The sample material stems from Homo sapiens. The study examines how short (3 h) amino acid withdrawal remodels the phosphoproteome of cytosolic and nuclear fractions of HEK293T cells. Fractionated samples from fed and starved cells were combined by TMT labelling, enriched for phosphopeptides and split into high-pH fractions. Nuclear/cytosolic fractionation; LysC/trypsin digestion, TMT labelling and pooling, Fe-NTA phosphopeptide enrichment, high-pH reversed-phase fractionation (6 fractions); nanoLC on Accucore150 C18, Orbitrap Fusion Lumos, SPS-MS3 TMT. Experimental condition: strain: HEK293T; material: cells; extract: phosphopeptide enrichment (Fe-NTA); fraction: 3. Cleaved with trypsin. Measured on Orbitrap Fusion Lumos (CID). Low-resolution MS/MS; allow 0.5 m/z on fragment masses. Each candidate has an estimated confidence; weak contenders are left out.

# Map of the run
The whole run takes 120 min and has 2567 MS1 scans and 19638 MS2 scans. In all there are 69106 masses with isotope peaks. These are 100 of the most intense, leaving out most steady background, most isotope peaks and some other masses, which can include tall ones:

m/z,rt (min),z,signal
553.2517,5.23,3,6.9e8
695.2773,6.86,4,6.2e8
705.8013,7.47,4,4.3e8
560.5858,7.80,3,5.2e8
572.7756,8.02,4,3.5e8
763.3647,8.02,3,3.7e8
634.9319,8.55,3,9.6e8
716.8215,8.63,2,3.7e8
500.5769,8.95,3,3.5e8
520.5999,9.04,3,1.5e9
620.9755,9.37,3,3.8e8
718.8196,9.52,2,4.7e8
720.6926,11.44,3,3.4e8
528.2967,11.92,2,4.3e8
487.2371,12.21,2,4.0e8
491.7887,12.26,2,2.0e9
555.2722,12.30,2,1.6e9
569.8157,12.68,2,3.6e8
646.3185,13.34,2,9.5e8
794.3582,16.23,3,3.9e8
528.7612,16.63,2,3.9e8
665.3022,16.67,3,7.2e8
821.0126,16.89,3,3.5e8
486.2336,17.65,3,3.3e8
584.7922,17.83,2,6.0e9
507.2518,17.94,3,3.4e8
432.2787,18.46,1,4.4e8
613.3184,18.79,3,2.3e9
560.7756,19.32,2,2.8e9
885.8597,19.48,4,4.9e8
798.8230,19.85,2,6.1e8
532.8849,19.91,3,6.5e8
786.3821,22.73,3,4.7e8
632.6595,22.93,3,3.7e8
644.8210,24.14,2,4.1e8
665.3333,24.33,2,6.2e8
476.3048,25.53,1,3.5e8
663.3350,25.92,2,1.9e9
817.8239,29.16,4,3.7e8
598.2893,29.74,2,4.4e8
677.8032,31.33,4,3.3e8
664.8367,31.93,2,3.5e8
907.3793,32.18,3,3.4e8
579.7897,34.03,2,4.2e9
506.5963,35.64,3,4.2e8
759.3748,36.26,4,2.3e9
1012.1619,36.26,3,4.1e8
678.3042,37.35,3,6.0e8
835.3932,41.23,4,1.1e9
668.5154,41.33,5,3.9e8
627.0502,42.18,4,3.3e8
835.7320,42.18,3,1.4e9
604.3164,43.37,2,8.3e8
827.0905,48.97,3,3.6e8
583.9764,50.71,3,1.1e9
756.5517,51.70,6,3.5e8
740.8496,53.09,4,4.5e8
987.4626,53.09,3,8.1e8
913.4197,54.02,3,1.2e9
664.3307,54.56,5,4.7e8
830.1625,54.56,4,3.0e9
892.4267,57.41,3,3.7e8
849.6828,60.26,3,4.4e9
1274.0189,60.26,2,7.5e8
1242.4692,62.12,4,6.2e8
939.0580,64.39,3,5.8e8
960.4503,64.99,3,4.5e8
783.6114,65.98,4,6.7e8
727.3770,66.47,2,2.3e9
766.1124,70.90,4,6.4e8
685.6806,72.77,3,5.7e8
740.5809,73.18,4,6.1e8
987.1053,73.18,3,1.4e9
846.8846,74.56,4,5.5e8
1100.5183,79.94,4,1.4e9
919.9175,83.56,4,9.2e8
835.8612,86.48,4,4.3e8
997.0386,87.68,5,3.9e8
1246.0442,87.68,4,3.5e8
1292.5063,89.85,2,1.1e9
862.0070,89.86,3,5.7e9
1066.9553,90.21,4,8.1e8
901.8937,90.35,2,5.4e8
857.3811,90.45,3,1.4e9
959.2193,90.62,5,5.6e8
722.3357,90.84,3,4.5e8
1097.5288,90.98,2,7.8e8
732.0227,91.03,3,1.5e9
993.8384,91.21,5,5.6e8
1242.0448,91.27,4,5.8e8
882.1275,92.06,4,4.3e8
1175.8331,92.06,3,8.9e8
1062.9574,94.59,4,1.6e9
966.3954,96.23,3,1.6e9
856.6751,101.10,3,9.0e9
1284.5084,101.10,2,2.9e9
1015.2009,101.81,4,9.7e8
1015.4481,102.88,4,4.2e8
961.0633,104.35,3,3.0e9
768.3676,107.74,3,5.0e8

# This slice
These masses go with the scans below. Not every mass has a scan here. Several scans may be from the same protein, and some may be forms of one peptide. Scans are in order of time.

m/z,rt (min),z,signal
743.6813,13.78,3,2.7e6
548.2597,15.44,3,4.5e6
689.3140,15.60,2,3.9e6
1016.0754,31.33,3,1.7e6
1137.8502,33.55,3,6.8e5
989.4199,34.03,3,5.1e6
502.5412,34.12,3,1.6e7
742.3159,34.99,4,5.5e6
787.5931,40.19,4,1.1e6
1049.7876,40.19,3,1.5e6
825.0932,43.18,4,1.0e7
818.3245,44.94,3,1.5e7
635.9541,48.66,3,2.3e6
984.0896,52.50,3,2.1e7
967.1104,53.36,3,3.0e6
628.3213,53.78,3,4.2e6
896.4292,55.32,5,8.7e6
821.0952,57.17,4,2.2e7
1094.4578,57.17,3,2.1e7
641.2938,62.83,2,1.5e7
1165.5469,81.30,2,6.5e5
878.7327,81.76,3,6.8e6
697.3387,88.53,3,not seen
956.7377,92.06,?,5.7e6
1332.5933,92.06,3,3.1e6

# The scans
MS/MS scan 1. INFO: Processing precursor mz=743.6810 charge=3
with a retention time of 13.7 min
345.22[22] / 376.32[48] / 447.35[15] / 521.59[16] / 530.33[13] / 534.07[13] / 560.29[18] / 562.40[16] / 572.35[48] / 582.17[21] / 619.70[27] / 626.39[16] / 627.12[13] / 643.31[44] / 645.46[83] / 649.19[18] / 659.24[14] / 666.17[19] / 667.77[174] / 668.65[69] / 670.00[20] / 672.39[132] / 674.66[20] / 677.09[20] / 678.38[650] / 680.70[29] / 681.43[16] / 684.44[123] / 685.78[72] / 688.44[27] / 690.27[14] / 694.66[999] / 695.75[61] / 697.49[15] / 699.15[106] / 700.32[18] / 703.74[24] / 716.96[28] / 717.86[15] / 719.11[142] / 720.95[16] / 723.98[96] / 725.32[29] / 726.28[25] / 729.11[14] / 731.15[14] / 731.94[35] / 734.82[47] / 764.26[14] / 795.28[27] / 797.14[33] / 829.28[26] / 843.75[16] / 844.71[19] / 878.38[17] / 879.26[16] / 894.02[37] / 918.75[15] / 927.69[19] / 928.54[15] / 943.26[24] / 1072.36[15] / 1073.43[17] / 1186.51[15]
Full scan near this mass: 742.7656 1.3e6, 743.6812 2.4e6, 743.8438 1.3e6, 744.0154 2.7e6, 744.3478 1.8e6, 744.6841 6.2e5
Plausible peptides: no reliable match

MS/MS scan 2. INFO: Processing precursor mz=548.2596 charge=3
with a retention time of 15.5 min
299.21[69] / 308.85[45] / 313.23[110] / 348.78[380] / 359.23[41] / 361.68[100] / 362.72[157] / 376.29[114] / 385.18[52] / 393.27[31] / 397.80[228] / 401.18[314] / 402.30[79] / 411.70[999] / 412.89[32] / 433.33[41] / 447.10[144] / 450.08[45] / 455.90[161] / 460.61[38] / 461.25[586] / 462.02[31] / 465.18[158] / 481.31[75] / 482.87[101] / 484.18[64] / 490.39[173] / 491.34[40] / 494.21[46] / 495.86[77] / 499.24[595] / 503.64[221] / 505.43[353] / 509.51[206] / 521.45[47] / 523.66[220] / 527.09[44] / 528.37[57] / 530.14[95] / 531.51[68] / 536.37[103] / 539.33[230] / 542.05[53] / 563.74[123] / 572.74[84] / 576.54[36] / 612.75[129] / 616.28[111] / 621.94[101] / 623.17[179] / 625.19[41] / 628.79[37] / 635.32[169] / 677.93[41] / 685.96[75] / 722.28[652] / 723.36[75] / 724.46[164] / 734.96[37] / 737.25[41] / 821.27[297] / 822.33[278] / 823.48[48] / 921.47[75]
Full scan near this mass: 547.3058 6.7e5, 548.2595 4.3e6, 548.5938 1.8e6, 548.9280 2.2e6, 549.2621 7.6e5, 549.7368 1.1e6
Plausible peptides:
1) (tmt)-S(ph)AASPVVSSM(ox)PER 60%
2) (tmt)-SAAS(ph)PVVSSM(ox)PER 40%
The peaks do not settle the modification site.
From: Protein SON (SON, P18583)
What each peak is for the first candidate:
y3 401.18
y5 635.32
y6 722.28
y6++ 361.68
y7 821.27
y9++ 509.51
b7 921.47
b10++ 621.94
b12++ 734.96
y4-H2O 530.14
b4-H3PO4 528.37
b6-H3PO4 724.46
b6-H3PO4++ 362.72
b8-H3PO4++ 455.90
b9-H3PO4++ 499.24
b10-H3PO4++ 572.74
b10-H2O++ 612.75
b12-H3PO4++ 685.96
b3 or b9-H2O++ 539.33
y3 M+1 402.30

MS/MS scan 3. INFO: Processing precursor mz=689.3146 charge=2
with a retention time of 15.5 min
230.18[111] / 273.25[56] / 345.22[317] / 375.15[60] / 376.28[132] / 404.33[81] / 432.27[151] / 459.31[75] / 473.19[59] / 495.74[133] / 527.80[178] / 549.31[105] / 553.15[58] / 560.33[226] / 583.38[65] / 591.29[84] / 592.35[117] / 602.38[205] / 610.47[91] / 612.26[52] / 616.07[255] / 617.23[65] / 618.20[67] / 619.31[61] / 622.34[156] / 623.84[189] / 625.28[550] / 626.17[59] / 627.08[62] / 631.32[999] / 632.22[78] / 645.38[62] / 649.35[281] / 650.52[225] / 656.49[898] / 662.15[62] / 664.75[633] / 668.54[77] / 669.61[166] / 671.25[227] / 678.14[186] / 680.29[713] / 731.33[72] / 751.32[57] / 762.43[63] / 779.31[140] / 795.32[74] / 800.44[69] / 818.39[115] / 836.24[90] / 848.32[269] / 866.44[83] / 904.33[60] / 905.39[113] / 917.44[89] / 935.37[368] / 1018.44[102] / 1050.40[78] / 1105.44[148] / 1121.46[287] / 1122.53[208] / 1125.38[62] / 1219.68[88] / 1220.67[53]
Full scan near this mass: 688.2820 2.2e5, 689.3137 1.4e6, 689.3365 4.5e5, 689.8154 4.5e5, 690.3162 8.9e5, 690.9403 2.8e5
Plausible peptides:
1) (tmt)-DSPSYGS(ph)LSR 90%
2) (tmt)-DSPSYGSLS(ph)R 10%
The peaks do not settle the modification site.
From: Splicing regulator ARVCF (ARVCF, O00192)
What each peak is for the first candidate:
y3 375.15
b1 345.22
b2 432.27
b4 616.07
b5 779.31
b6 836.24
y7-H3PO4 751.32
y7-H3PO4++ 376.28
y8-H3PO4 848.32
y9-H3PO4 935.37
b6-H2O 818.39
b7-H3PO4 905.39
b8-H3PO4 1018.44
b9-H3PO4 1105.44
a2 404.33
precursor-H2O++ 680.29
b4 M+1 617.23

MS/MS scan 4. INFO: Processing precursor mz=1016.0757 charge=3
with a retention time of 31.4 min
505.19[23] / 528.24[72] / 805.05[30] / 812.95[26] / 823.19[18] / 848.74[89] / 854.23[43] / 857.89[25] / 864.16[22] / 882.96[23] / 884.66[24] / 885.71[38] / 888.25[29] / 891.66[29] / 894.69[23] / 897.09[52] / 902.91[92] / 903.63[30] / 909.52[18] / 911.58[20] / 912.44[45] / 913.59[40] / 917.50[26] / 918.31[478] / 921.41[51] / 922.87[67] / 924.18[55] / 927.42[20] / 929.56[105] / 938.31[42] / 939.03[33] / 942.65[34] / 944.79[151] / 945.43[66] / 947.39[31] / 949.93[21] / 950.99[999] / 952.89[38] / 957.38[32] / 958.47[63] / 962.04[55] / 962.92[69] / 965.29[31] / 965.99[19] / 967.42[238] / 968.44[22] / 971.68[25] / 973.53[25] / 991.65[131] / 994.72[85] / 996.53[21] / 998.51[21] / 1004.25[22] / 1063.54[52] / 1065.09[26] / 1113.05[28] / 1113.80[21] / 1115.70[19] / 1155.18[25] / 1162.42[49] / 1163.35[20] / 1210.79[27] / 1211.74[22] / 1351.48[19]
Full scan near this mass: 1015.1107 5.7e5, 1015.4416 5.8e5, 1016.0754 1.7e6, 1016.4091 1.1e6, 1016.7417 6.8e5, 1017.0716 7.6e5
Plausible peptides:
1) (tmt)-SAAS(ph)PVVSSM(ox)PERAS(ph)ES(ph)S(ph)SEEK(tmt) 35%
2) (tmt)-SAAS(ph)PVVSSM(ox)PERAS(ph)ESS(ph)S(ph)EEK(tmt) 25%
3) (tmt)-SAAS(ph)PVVSSM(ox)PERAS(ph)ES(ph)SS(ph)EEK(tmt) 15%
4) (tmt)-S(ph)AASPVVSSM(ox)PERAS(ph)ES(ph)S(ph)SEEK(tmt) 5%
The peaks do not settle the modification site.
From: Protein SON (SON, P18583), if the peptide is right
What each peak is for the first candidate:
y5 888.25
y8 1351.48
y12++ 902.91
y15++ 1063.54
y16++ 1113.05
b7 921.41
b13++ 812.95
b14++ 848.74
b16++ 996.53
y6-H3PO4 957.38
y13-H3PO4++ 927.42
y13-H2O++ 967.42
b15-H3PO4++ 882.96
b16-H3PO4++ 947.39

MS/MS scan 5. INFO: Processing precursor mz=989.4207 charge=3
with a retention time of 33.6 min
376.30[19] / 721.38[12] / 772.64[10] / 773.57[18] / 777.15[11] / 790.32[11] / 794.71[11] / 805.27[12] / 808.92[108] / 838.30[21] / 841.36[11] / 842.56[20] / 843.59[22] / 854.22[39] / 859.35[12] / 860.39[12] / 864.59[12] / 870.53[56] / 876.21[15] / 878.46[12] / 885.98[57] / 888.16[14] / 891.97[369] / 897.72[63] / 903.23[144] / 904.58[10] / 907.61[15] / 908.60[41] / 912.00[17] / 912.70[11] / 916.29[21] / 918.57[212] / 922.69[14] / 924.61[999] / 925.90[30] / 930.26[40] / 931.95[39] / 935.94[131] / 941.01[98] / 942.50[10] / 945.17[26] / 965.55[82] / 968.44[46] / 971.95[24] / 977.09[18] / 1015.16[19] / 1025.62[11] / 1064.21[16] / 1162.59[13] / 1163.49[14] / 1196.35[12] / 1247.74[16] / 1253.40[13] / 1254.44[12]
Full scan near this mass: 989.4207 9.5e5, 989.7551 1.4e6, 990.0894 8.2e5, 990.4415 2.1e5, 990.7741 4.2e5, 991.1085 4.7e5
Plausible peptides:
1) (tmt)-SAASPVVSSM(ox)PERAS(ph)ES(ph)S(ph)SEEK(tmt) 55%
2) (tmt)-SAASPVVSSM(ox)PERAS(ph)ES(ph)SS(ph)EEK(tmt) 15%
3) (tmt)-SAASPVVSSM(ox)PERAS(ph)ESS(ph)S(ph)EEK(tmt) 10%
4) (tmt)-SAASPVVSSM(ox)PERASES(ph)S(ph)S(ph)EEK(tmt) 5%
The peaks do not settle the modification site.
From: Protein SON (SON, P18583)
What each peak is for the first candidate:
y12++ 903.23
b14++ 808.92
b15++ 891.97
y5-H2O 870.53

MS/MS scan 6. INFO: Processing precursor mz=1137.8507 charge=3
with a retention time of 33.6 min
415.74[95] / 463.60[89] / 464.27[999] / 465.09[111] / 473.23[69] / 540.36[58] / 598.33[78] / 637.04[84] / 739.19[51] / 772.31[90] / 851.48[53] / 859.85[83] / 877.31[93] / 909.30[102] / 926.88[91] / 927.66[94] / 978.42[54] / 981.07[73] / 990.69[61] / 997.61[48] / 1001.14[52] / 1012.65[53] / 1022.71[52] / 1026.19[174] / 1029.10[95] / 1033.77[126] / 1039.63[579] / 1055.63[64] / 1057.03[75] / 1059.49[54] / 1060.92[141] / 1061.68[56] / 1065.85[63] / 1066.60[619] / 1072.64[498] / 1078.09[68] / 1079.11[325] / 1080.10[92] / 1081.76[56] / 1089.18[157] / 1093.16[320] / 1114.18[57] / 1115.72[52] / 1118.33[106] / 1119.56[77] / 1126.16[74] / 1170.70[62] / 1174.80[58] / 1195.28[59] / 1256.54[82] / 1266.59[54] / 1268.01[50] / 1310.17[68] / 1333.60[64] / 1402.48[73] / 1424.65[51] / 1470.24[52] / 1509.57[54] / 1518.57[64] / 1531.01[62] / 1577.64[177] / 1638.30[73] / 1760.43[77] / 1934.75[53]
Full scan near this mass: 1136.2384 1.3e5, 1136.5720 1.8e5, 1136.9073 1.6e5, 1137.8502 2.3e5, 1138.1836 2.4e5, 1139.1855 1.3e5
Plausible peptides:
1) (tmt)-QDTSSEGVSNVEDQNDS(ph)DST(ph)PPK(tmt)K(tmt) 60%
2) (tmt)-QDTSSEGVSNVEDQNDS(ph)DS(ph)TPPK(tmt)K(tmt) 35%
The peaks do not settle the modification site.
From: Zinc finger E-box-binding homeobox 1 (ZEB1, P37275)
What each peak is for the first candidate:
y3++ 415.74
y4 927.66
y4++ 464.27
y6++ 598.33
y13++ 1039.63
y14++ 1089.18
y18++ 1268.01
b2 473.23
b6 877.31
b8 1033.77
b11 1333.60
b13 1577.64
b16 1934.75
y12-H3PO4++ 926.88
b23-H2O++ 1509.57

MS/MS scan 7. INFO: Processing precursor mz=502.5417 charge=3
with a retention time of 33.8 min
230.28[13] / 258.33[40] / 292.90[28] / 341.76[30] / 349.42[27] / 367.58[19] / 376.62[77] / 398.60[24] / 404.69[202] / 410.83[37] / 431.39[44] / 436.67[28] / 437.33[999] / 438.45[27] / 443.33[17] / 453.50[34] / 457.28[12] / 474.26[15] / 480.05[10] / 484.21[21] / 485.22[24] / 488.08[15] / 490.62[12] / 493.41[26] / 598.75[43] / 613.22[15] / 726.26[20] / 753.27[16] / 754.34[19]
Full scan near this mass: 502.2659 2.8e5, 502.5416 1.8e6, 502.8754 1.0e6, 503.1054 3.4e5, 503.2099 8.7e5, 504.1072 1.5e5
Plausible peptides:
1) (tmt)-S(ph)FS(ph)IS(ph)PSRR 70%
From: Protein SON (SON, P18583), if the peptide is right
What each peak is:
y4++ 258.33
y5++ 341.76
y5-H3PO4++ 292.90
y6-H3PO4++ 349.42
b3-H3PO4 613.22
b4-H3PO4 726.26

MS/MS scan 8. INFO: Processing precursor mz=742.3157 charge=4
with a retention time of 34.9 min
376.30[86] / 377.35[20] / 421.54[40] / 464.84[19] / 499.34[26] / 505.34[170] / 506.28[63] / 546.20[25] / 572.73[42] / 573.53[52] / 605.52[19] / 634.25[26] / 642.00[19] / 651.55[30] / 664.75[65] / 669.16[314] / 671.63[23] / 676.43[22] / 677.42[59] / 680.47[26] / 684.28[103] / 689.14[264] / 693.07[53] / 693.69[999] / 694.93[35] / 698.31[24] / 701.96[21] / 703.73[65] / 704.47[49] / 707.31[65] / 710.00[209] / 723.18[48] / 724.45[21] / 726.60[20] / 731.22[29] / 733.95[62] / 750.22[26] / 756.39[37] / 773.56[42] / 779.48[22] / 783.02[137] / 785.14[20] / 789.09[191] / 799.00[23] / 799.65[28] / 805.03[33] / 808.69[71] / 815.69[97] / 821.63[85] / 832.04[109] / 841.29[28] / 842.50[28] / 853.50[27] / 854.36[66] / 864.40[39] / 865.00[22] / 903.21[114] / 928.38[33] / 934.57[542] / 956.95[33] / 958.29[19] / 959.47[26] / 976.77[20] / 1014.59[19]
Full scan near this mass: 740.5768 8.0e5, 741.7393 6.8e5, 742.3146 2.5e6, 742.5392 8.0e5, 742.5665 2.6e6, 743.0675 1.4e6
Plausible peptides:
1) (tmt)-SAASPVVSS(ph)M(ox)PERAS(ph)ES(ph)SSEEK(tmt) 15%
2) (tmt)-SAASPVVSS(ph)M(ox)PERASES(ph)SS(ph)EEK(tmt) 5%
3) (tmt)-SAASPVVSS(ph)M(ox)PERASES(ph)S(ph)SEEK(tmt) 5%
4) (tmt)-SAASPVVSS(ph)M(ox)PERAS(ph)ESSS(ph)EEK(tmt) 5%
The peaks do not settle the modification site.
From: Protein SON (SON, P18583), if the peptide is right
What each peak is for the first candidate:
y1 376.30
y2 505.34
y3 634.25
b4 546.20
b6-H2O 724.45
b14-H3PO4++ 799.65
y1 M+1 377.35
y2 M+1 506.28

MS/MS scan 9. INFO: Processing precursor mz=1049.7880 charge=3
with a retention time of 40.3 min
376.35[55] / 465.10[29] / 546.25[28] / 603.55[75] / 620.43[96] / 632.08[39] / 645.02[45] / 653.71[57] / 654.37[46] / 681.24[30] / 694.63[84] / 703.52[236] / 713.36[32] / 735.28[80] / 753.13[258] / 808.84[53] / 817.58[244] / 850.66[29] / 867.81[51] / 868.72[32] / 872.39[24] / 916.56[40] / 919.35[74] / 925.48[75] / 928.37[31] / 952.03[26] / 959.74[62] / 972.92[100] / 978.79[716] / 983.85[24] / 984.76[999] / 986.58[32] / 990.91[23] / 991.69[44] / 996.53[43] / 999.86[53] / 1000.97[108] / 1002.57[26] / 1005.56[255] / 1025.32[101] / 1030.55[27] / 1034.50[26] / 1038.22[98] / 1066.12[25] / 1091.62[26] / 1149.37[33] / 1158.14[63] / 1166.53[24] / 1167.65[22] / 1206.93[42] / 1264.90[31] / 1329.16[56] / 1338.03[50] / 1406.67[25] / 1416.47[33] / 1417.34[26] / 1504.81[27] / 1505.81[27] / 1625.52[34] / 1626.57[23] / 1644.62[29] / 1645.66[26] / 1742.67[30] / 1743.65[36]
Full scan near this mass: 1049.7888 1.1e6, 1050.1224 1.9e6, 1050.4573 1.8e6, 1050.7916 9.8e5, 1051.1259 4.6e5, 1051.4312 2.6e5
Plausible peptides:
1) (tmt)-RNNVTNYNTVVETNS(ph)DS(ph)DDEDK(tmt) 85%
2) (tmt)-RNNVTNYNTVVET(ph)NSDS(ph)DDEDK(tmt) 10%
The peaks do not settle the modification site.
From: Zinc finger E-box-binding homeobox 1 (ZEB1, P37275)
What each peak is for the first candidate:
y1 376.35
y3 620.43
y4 735.28
y12 1742.67
b4 713.36
b7 1091.62
b10++ 703.52
b11 1504.81
b11++ 753.13
b12++ 817.58
b16++ 1066.12
b20++ 1329.16
y6-H3PO4 919.35
y7-H3PO4 1034.50
y10-H3PO4 1416.47
y12-H3PO4 1644.62
b10-H2O++ 694.63
b15-H3PO4++ 959.74
b18-H3PO4++ 1158.14
y10-H3PO4 M+1 1417.34
b11 M+1 1505.81
y12-H3PO4 M+1 1645.66

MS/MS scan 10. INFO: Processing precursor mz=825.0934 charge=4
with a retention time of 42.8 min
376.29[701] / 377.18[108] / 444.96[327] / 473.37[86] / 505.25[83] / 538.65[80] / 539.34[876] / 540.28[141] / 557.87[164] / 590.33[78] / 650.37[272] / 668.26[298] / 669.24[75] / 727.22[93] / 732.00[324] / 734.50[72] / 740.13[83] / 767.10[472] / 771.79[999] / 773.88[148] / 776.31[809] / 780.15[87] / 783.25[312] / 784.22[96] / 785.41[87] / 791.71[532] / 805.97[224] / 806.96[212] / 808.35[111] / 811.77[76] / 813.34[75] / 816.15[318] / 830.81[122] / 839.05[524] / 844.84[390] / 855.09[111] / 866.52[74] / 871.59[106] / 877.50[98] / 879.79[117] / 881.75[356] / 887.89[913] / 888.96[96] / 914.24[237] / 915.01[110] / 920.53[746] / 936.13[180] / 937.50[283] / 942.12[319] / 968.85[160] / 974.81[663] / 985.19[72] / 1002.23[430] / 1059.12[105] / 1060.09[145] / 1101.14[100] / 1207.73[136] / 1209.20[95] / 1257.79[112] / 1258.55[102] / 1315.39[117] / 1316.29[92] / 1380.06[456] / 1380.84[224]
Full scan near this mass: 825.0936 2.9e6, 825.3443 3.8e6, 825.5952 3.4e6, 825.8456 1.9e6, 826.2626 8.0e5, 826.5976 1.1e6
Plausible peptides:
1) (tmt)-GLM(ox)AGGRPEGQY(ph)SEDEDTDT(ph)DEYK(tmt) 30%
2) (tmt)-GLM(ox)AGGRPEGQYS(ph)EDEDTDT(ph)DEYK(tmt) 30%
3) (tmt)-GLM(ox)AGGRPEGQYS(ph)EDEDT(ph)DTDEYK(tmt) 20%
4) (tmt)-GLM(ox)AGGRPEGQY(ph)SEDEDT(ph)DTDEYK(tmt) 15%
The peaks do not settle the modification site.
From: Chaperone Ric-8A (RIC8A, Q9NPQ8)
What each peak is for the first candidate:
y1 376.29
y2 539.34
y3 668.26
y4 783.25
b7++ 444.96
b9++ 557.87
b12++ 771.79
b14++ 879.79
b15++ 937.50
b16++ 1002.23
b20++ 1257.79
b21++ 1315.39
b22++ 1380.06
y5-H3PO4 866.52
b20-H3PO4++ 1209.20
a4 590.33
b11++ or y3-H2O 650.37
y1 M+1 377.18
y2 M+1 540.28
y3 M+1 669.24
y4 M+1 784.22

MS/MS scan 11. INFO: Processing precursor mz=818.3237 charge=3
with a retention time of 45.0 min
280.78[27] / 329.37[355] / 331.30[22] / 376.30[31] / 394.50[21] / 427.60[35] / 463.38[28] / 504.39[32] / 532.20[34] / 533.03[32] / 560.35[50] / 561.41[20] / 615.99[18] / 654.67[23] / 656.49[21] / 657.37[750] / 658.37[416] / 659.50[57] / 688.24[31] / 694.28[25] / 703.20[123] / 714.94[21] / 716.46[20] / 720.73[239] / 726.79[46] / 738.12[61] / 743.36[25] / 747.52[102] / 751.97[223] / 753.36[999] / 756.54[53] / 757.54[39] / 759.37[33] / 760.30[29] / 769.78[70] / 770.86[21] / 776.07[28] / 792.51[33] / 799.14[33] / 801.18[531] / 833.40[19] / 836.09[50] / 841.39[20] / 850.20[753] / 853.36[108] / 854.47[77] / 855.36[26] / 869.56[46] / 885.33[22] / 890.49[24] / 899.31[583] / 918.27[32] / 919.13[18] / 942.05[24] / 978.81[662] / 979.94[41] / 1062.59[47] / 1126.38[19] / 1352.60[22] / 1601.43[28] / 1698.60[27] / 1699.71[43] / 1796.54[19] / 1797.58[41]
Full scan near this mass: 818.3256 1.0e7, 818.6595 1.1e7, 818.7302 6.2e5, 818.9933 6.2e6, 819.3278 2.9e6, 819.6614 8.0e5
Plausible peptides: unidentified

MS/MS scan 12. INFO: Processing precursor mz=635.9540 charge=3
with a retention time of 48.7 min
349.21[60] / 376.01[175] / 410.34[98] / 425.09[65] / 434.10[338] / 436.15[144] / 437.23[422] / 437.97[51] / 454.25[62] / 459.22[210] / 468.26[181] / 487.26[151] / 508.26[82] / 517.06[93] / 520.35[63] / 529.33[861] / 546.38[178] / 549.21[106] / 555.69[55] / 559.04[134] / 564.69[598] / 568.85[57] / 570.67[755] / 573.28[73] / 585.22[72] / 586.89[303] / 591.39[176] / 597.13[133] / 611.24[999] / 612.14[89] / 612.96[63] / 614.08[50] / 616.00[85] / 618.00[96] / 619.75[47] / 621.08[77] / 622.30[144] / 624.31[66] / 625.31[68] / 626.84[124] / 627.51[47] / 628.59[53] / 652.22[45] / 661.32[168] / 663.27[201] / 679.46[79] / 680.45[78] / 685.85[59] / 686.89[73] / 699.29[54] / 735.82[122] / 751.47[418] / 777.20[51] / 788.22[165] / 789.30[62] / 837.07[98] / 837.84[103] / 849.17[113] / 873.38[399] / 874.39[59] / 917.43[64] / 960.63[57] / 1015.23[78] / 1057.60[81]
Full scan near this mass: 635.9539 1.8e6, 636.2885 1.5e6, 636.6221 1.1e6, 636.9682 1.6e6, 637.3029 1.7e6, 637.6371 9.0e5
Plausible peptides:
1) (tmt)-S(ph)STPS(ph)PSPLNLSSSR 45%
2) (tmt)-SS(ph)TPS(ph)PSPLNLSSSR 35%
3) (tmt)-SST(ph)PS(ph)PSPLNLSSSR 15%
The peaks do not settle the modification site.
From: Zinc finger E-box-binding homeobox 1 (ZEB1, P37275)
What each peak is for the first candidate:
y3 349.21
y4 436.15
y5 549.21
y6 663.27
y8 873.38
y8++ 437.23
y9 960.63
y10 1057.60
y10++ 529.33
y12++ 661.32
b3 585.22
b5 849.17
b9++ 622.30
b10++ 679.46
b11++ 735.82
b3-H3PO4 487.26
b7-H3PO4++ 468.26
b7-H2O++ 508.26
b9-H3PO4++ 573.28
b11-H3PO4++ 686.89
b7++ or b8-H3PO4++ 517.06
y8 M+1 874.39

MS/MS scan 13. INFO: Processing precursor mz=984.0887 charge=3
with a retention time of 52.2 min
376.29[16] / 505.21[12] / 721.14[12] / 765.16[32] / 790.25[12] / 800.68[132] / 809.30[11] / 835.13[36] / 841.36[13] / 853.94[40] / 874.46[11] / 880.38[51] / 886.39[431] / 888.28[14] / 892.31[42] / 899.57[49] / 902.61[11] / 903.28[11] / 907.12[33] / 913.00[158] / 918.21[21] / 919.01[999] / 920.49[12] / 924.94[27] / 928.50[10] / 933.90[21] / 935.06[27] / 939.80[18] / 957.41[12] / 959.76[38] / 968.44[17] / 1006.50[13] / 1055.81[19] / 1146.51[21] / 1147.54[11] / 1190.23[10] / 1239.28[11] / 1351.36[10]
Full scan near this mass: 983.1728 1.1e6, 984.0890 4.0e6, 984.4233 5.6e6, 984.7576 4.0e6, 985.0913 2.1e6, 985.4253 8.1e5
Plausible peptides:
1) (tmt)-SAASPVVSSMPERAS(ph)ES(ph)S(ph)SEEK(tmt) 50%
2) (tmt)-SAASPVVSSMPERAS(ph)ES(ph)SS(ph)EEK(tmt) 30%
3) (tmt)-SAASPVVSSMPERAS(ph)ESS(ph)S(ph)EEK(tmt) 10%
The peaks do not settle the modification site.
From: Protein SON (SON, P18583)
What each peak is for the first candidate:
b10 1146.51
b13++ 765.16
b14++ 800.68
y12-H3PO4++ 853.94
y13-H3PO4++ 919.01
b15-H3PO4++ 835.13
b16-H3PO4++ 899.57
b10 M+1 1147.54

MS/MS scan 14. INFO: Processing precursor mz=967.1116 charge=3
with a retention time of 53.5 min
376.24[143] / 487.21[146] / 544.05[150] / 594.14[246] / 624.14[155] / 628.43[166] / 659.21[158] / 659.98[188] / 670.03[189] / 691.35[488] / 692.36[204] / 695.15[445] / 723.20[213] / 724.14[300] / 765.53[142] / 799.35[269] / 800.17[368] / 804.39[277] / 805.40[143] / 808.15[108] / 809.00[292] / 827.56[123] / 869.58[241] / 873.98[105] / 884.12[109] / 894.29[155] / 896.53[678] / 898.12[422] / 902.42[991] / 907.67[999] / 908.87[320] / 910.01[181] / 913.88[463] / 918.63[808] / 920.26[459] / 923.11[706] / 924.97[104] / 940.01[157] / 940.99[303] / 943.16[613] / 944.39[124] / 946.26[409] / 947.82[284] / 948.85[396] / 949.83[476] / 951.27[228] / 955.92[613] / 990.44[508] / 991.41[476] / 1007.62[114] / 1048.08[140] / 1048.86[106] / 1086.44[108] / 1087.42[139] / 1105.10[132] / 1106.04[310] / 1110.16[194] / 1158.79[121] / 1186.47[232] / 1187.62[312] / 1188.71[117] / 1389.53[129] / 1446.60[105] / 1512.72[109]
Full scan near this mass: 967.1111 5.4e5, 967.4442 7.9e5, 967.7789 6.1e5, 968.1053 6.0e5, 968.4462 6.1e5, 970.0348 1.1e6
Plausible peptides:
1) (tmt)-EM(ox)EHNTVC(cam)AAGTS(ph)PVGEIGEEK(tmt) 95%
From: Protein SON (SON, P18583)
What each peak is:
y1 376.24
y4 691.35
y5 804.39
y7 990.44
y9 1186.47
y9++ 594.14
y14++ 827.56
y15++ 907.67
y17++ 1007.62
b7 1086.44
b7++ 544.05
b9++ 659.21
b10++ 695.15
b18++ 1105.10
y2-H2O 487.21
y10-H3PO4++ 628.43
b11++ or y19-H3PO4+++ 723.20
y4 M+1 692.36
y5 M+1 805.40

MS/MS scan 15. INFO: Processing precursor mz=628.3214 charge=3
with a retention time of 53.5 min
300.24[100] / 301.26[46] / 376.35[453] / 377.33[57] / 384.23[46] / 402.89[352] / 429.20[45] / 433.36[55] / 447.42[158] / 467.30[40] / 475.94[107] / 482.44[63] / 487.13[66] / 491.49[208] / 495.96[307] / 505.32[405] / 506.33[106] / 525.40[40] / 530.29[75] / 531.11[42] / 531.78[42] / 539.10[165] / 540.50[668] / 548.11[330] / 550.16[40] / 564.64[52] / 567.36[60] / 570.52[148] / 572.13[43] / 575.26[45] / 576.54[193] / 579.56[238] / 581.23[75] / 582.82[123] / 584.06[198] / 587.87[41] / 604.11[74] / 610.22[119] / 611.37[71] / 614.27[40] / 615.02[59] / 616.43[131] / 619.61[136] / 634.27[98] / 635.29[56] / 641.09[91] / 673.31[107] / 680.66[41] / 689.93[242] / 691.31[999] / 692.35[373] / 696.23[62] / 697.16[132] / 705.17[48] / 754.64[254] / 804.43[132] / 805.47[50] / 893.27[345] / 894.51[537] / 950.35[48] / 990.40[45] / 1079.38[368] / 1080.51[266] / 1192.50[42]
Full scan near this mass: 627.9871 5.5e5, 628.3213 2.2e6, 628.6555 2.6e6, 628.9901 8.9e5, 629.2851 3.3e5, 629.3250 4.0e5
Against scan 14, this peptide measures about 1016.37 Da lighter. The peaks in common include scan 14's y1, y4, y5 and y7.
Plausible peptides:
1) (tmt)-AAGTS(ph)PVGEIGEEK(tmt) 90%
2) (tmt)-AAGT(ph)SPVGEIGEEK(tmt) 5%
The peaks do not settle the modification site.
From: Protein SON (SON, P18583)
What each peak is for the first candidate:
y1 376.35
y2 505.32
y3 634.27
y4 691.31
y5 804.43
y5++ 402.89
y7 990.40
y7++ 495.96
b3 429.20
b4 530.29
b5 697.16
b7 893.27
b7++ 447.42
b8 950.35
b8++ 475.94
b9 1079.38
b9++ 540.50
b10 1192.50
b12++ 689.93
b13++ 754.64
y4-H2O 673.31
b5-H3PO4++ 300.24
b6-H3PO4 696.23
b9-H3PO4++ 491.49
b10-H3PO4++ 548.11
b10-H2O++ 587.87
b11-H3PO4++ 576.54
b12-H3PO4++ 641.09
b11-H2O++ or y3-H2O 616.43
y1 M+1 377.33
y2 M+1 506.33
y4 M+1 692.35
y5 M+1 805.47
b9 M+1 1080.51

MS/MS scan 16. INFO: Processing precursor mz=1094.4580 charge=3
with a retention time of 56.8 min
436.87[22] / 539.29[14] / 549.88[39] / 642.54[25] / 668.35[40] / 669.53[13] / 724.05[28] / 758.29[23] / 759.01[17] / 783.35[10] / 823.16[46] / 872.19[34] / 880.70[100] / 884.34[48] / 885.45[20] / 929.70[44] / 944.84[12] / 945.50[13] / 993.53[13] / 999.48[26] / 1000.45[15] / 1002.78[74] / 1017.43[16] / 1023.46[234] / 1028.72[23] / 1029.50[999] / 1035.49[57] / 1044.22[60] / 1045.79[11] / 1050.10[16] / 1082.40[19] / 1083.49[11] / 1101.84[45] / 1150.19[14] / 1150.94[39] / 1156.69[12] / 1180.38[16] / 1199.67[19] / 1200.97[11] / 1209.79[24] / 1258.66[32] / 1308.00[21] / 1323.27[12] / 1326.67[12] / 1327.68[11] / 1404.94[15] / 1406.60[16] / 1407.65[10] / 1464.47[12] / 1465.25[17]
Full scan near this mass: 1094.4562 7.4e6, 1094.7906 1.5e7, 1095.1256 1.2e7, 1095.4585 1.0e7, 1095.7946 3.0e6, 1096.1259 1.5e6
Plausible peptides:
1) (tmt)-GLMAGGRPEGQYS(ph)EDEDT(ph)DTDEYK(tmt) 95%
From: Chaperone Ric-8A (RIC8A, Q9NPQ8)
What each peak is:
y3 668.35
y5 884.34
y6 999.48
b7++ 436.87
b9++ 549.88
b11++ 642.54
b12++ 724.05
b15++ 929.70
b13-H3PO4++ 758.29
b14-H3PO4++ 823.16
b15-H3PO4++ 880.70
b17-H3PO4++ 1002.78
b19-H3PO4++ 1150.94
b21-H3PO4++ 1258.66
y3 M+1 669.53
y5 M+1 885.45
y6 M+1 1000.45

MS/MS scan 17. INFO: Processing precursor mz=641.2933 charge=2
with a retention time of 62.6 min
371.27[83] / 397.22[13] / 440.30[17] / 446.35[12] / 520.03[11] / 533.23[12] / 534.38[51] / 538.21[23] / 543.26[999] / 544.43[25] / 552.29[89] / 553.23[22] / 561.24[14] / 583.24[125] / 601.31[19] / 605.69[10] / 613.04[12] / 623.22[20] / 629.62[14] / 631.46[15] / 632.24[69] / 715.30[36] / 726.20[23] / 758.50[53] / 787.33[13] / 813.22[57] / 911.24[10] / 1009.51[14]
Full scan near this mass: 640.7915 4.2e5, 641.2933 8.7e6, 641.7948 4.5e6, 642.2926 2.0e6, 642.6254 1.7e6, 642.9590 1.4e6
Plausible peptides:
1) (tmt)-S(ph)FSIS(ph)PVR 98%
From: Protein SON (SON, P18583)
What each peak is:
y3 371.27
y4 538.21
y4-H3PO4 440.30
b2-H3PO4 446.35
b3-H3PO4 533.23
b4-H2O 726.20
b5-H3PO4 813.22
b7-H3PO4 1009.51
precursor-H2O++ 632.24

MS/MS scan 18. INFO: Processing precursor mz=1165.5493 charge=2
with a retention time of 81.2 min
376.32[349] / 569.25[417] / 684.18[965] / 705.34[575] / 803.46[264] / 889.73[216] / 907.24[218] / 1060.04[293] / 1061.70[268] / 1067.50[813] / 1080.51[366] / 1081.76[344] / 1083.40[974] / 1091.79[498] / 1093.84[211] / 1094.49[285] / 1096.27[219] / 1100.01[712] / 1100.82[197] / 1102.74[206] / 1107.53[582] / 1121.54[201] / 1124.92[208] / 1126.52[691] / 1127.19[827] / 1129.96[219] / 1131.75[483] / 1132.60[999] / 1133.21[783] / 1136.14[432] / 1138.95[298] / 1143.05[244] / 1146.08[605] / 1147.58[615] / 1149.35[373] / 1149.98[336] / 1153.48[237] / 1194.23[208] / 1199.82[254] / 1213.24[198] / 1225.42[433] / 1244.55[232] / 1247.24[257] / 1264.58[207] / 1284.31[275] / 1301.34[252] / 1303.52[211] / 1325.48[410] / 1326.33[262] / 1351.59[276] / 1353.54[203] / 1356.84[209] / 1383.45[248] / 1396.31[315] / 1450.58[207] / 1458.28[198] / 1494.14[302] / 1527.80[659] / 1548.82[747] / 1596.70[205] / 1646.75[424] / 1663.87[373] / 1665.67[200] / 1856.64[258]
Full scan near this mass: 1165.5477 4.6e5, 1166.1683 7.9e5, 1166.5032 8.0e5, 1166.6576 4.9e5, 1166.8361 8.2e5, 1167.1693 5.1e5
Plausible peptides:
1) (tmt)-SHDDGNIDLESDS(ph)FLK(tmt) 99%
From: Protein SON (SON, P18583)
What each peak is:
y1 376.32
y4 803.46
y12 1646.75
b3 569.25
b4 684.18
b8 1083.40
b10 1325.48
b12 1527.80
y4-H3PO4 705.34
y9-H3PO4 1264.58
y12-H3PO4 1548.82
y13-H3PO4 1663.87
b13-H3PO4 1596.70
b15-H3PO4 1856.64
b10 M+1 1326.33

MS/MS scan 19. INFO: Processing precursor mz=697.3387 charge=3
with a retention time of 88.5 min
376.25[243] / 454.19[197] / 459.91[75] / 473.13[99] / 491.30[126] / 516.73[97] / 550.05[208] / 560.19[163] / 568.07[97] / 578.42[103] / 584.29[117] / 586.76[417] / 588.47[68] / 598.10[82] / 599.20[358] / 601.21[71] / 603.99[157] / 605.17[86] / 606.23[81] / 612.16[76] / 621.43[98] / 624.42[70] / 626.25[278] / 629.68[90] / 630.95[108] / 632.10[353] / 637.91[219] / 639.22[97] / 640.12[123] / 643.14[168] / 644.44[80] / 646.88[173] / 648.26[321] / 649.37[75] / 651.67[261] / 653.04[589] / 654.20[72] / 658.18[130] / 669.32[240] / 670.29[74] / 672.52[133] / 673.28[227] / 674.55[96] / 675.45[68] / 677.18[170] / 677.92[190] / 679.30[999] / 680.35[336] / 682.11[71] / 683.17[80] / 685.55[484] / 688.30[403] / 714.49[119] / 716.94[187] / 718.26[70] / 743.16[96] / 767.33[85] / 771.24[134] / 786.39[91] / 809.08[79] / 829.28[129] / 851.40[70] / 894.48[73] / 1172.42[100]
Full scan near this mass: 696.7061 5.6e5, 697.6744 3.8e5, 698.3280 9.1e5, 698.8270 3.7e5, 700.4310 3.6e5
Plausible peptides:
1) (tmt)-EELLDDNNFIS(ph)DK(tmt) 99%
From: Zinc finger protein 644 (ZNF644, Q9H582)
What each peak is:
y1 376.25
y2 491.30
y3 658.18
y4 771.24
y5++ 459.91
y6++ 516.73
b3 601.21
b4 714.49
b5 829.28
b8 1172.42
b8++ 586.76
b10++ 716.94
y3-H3PO4 560.19
y4-H3PO4 673.28
b12-H3PO4++ 809.08
b6++ or y2-H2O 473.13

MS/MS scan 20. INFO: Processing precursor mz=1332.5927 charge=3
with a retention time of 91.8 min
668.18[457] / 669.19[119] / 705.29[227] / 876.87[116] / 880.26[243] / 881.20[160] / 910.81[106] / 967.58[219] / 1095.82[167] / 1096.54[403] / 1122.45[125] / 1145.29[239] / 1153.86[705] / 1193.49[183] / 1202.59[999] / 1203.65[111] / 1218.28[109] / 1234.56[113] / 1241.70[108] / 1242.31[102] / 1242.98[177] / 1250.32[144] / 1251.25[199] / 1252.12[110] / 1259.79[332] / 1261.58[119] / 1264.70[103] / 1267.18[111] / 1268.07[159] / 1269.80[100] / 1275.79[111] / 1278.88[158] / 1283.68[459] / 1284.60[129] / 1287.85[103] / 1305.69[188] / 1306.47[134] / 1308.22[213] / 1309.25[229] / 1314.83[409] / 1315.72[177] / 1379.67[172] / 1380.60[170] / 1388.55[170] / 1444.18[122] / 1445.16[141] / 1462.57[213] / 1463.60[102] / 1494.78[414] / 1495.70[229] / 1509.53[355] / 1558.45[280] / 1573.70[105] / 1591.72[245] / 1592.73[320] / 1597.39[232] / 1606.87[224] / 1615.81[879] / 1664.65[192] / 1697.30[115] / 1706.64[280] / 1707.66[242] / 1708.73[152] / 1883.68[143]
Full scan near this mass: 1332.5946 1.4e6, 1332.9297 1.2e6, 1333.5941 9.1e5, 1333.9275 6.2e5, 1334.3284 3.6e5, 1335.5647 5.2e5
Plausible peptides:
1) (tmt)-FQAEPYGLEDDTRS(ph)LAADDEGGPELEPDYGTATR with an M+1 precursor 75%
2) (tmt)-FQAEPYGLEDDT(ph)RSLAADDEGGPELEPDYGTATR with an M+1 precursor 15%
The peaks do not settle the modification site.
From: Splicing regulator ARVCF (ARVCF, O00192)
What each peak is for the first candidate:
y6 668.18
y8 880.26
y14 1462.57
y15 1591.72
y16 1706.64
b4 705.29
b9 1264.70
b10 1379.67
b11 1494.78
b18++ 1145.29
b19++ 1202.59
b20++ 1267.18
b26++ 1558.45
b27++ 1606.87
b28++ 1664.65
y11-NH3 1234.56
y15-H2O 1573.70
y24-H3PO4++ 1259.79
b15-H3PO4++ 967.58
b19-H3PO4++ 1153.86
b19-H2O++ 1193.49
b20-H3PO4++ 1218.28
b26-H3PO4++ 1509.53
y10 or y21++ 1122.45
y23++ or y11 1251.25
y13-NH3 or b24-H3PO4++ 1388.55
y6 M+1 669.19
y8 M+1 881.20
b10 M+1 1380.60
y14 M+1 1463.60
b11 M+1 1495.70
y16 M+1 1707.66

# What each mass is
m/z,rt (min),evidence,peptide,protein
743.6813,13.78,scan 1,unknown,-
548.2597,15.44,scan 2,(tmt)-S(ph)AASPVVSSM(ox)PER (site uncertain),SON
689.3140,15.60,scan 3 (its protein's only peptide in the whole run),(tmt)-DSPSYGS(ph)LSR (site uncertain),ARVCF (rests on one peptide)
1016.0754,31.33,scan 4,(tmt)-SAAS(ph)PVVSSM(ox)PERAS(ph)ES(ph)S(ph)SEEK(tmt) (only a guess),"SON, if the peptide is right"
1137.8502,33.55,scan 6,(tmt)-QDTSSEGVSNVEDQNDS(ph)DST(ph)PPK(tmt)K(tmt) (site uncertain),ZEB1
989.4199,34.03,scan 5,(tmt)-SAASPVVSSM(ox)PERAS(ph)ES(ph)S(ph)SEEK(tmt) (site uncertain),SON
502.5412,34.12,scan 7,(tmt)-S(ph)FS(ph)IS(ph)PSRR (uncertain),"SON, if the peptide is right"
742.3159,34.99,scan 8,(tmt)-SAASPVVSS(ph)M(ox)PERAS(ph)ES(ph)SSEEK(tmt) (only a guess),"SON, if the peptide is right"
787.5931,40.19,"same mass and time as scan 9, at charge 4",(tmt)-RNNVTNYNTVVETNS(ph)DS(ph)DDEDK(tmt) (site uncertain),ZEB1
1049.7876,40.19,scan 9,(tmt)-RNNVTNYNTVVETNS(ph)DS(ph)DDEDK(tmt) (site uncertain),ZEB1
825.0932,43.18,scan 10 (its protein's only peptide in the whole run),(tmt)-GLM(ox)AGGRPEGQY(ph)SEDEDTDT(ph)DEYK(tmt) (site uncertain),RIC8A (rests on one peptide)
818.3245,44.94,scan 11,unknown,-
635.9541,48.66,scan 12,(tmt)-S(ph)STPS(ph)PSPLNLSSSR (site uncertain),ZEB1
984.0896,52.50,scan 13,(tmt)-SAASPVVSSMPERAS(ph)ES(ph)S(ph)SEEK(tmt) (site uncertain),SON
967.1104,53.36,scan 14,(tmt)-EM(ox)EHNTVC(cam)AAGTS(ph)PVGEIGEEK(tmt),SON
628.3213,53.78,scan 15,(tmt)-AAGTS(ph)PVGEIGEEK(tmt) (site uncertain),SON
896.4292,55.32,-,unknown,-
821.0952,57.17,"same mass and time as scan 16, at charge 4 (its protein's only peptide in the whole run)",(tmt)-GLMAGGRPEGQYS(ph)EDEDT(ph)DTDEYK(tmt),RIC8A (rests on one peptide)
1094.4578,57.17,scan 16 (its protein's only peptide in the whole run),(tmt)-GLMAGGRPEGQYS(ph)EDEDT(ph)DTDEYK(tmt),RIC8A (rests on one peptide)
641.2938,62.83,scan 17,(tmt)-S(ph)FSIS(ph)PVR,SON
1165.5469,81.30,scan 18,(tmt)-SHDDGNIDLESDS(ph)FLK(tmt),SON
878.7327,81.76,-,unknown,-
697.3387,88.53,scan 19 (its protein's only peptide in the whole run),(tmt)-EELLDDNNFIS(ph)DK(tmt),ZNF644 (rests on one peptide)
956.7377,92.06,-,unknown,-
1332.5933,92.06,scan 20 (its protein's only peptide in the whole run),(tmt)-FQAEPYGLEDDTRS(ph)LAADDEGGPELEPDYGTATR with an M+1 precursor (site uncertain),ARVCF (rests on one peptide)

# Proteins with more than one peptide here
- Scans 2, 5, 13, 14, 15, 17 and 18: 6 peptides of Protein SON (SON, P18583). These scans cover residues 142-157, 1544-1565, 1766-1787 and 2009-2016 of its 2426 residues. Scans 4, 7 and 8 may belong here too.
- Scans 3 and 20: 2 peptides of Splicing regulator ARVCF (ARVCF, O00192). These scans cover residues 197-206 and 254-287 of its 962 residues.
- Scans 6, 9 and 12: 3 peptides of Zinc finger E-box-binding homeobox 1 (ZEB1, P37275). These scans cover residues 17-38, 700-714 and 871-894 of its 1124 residues.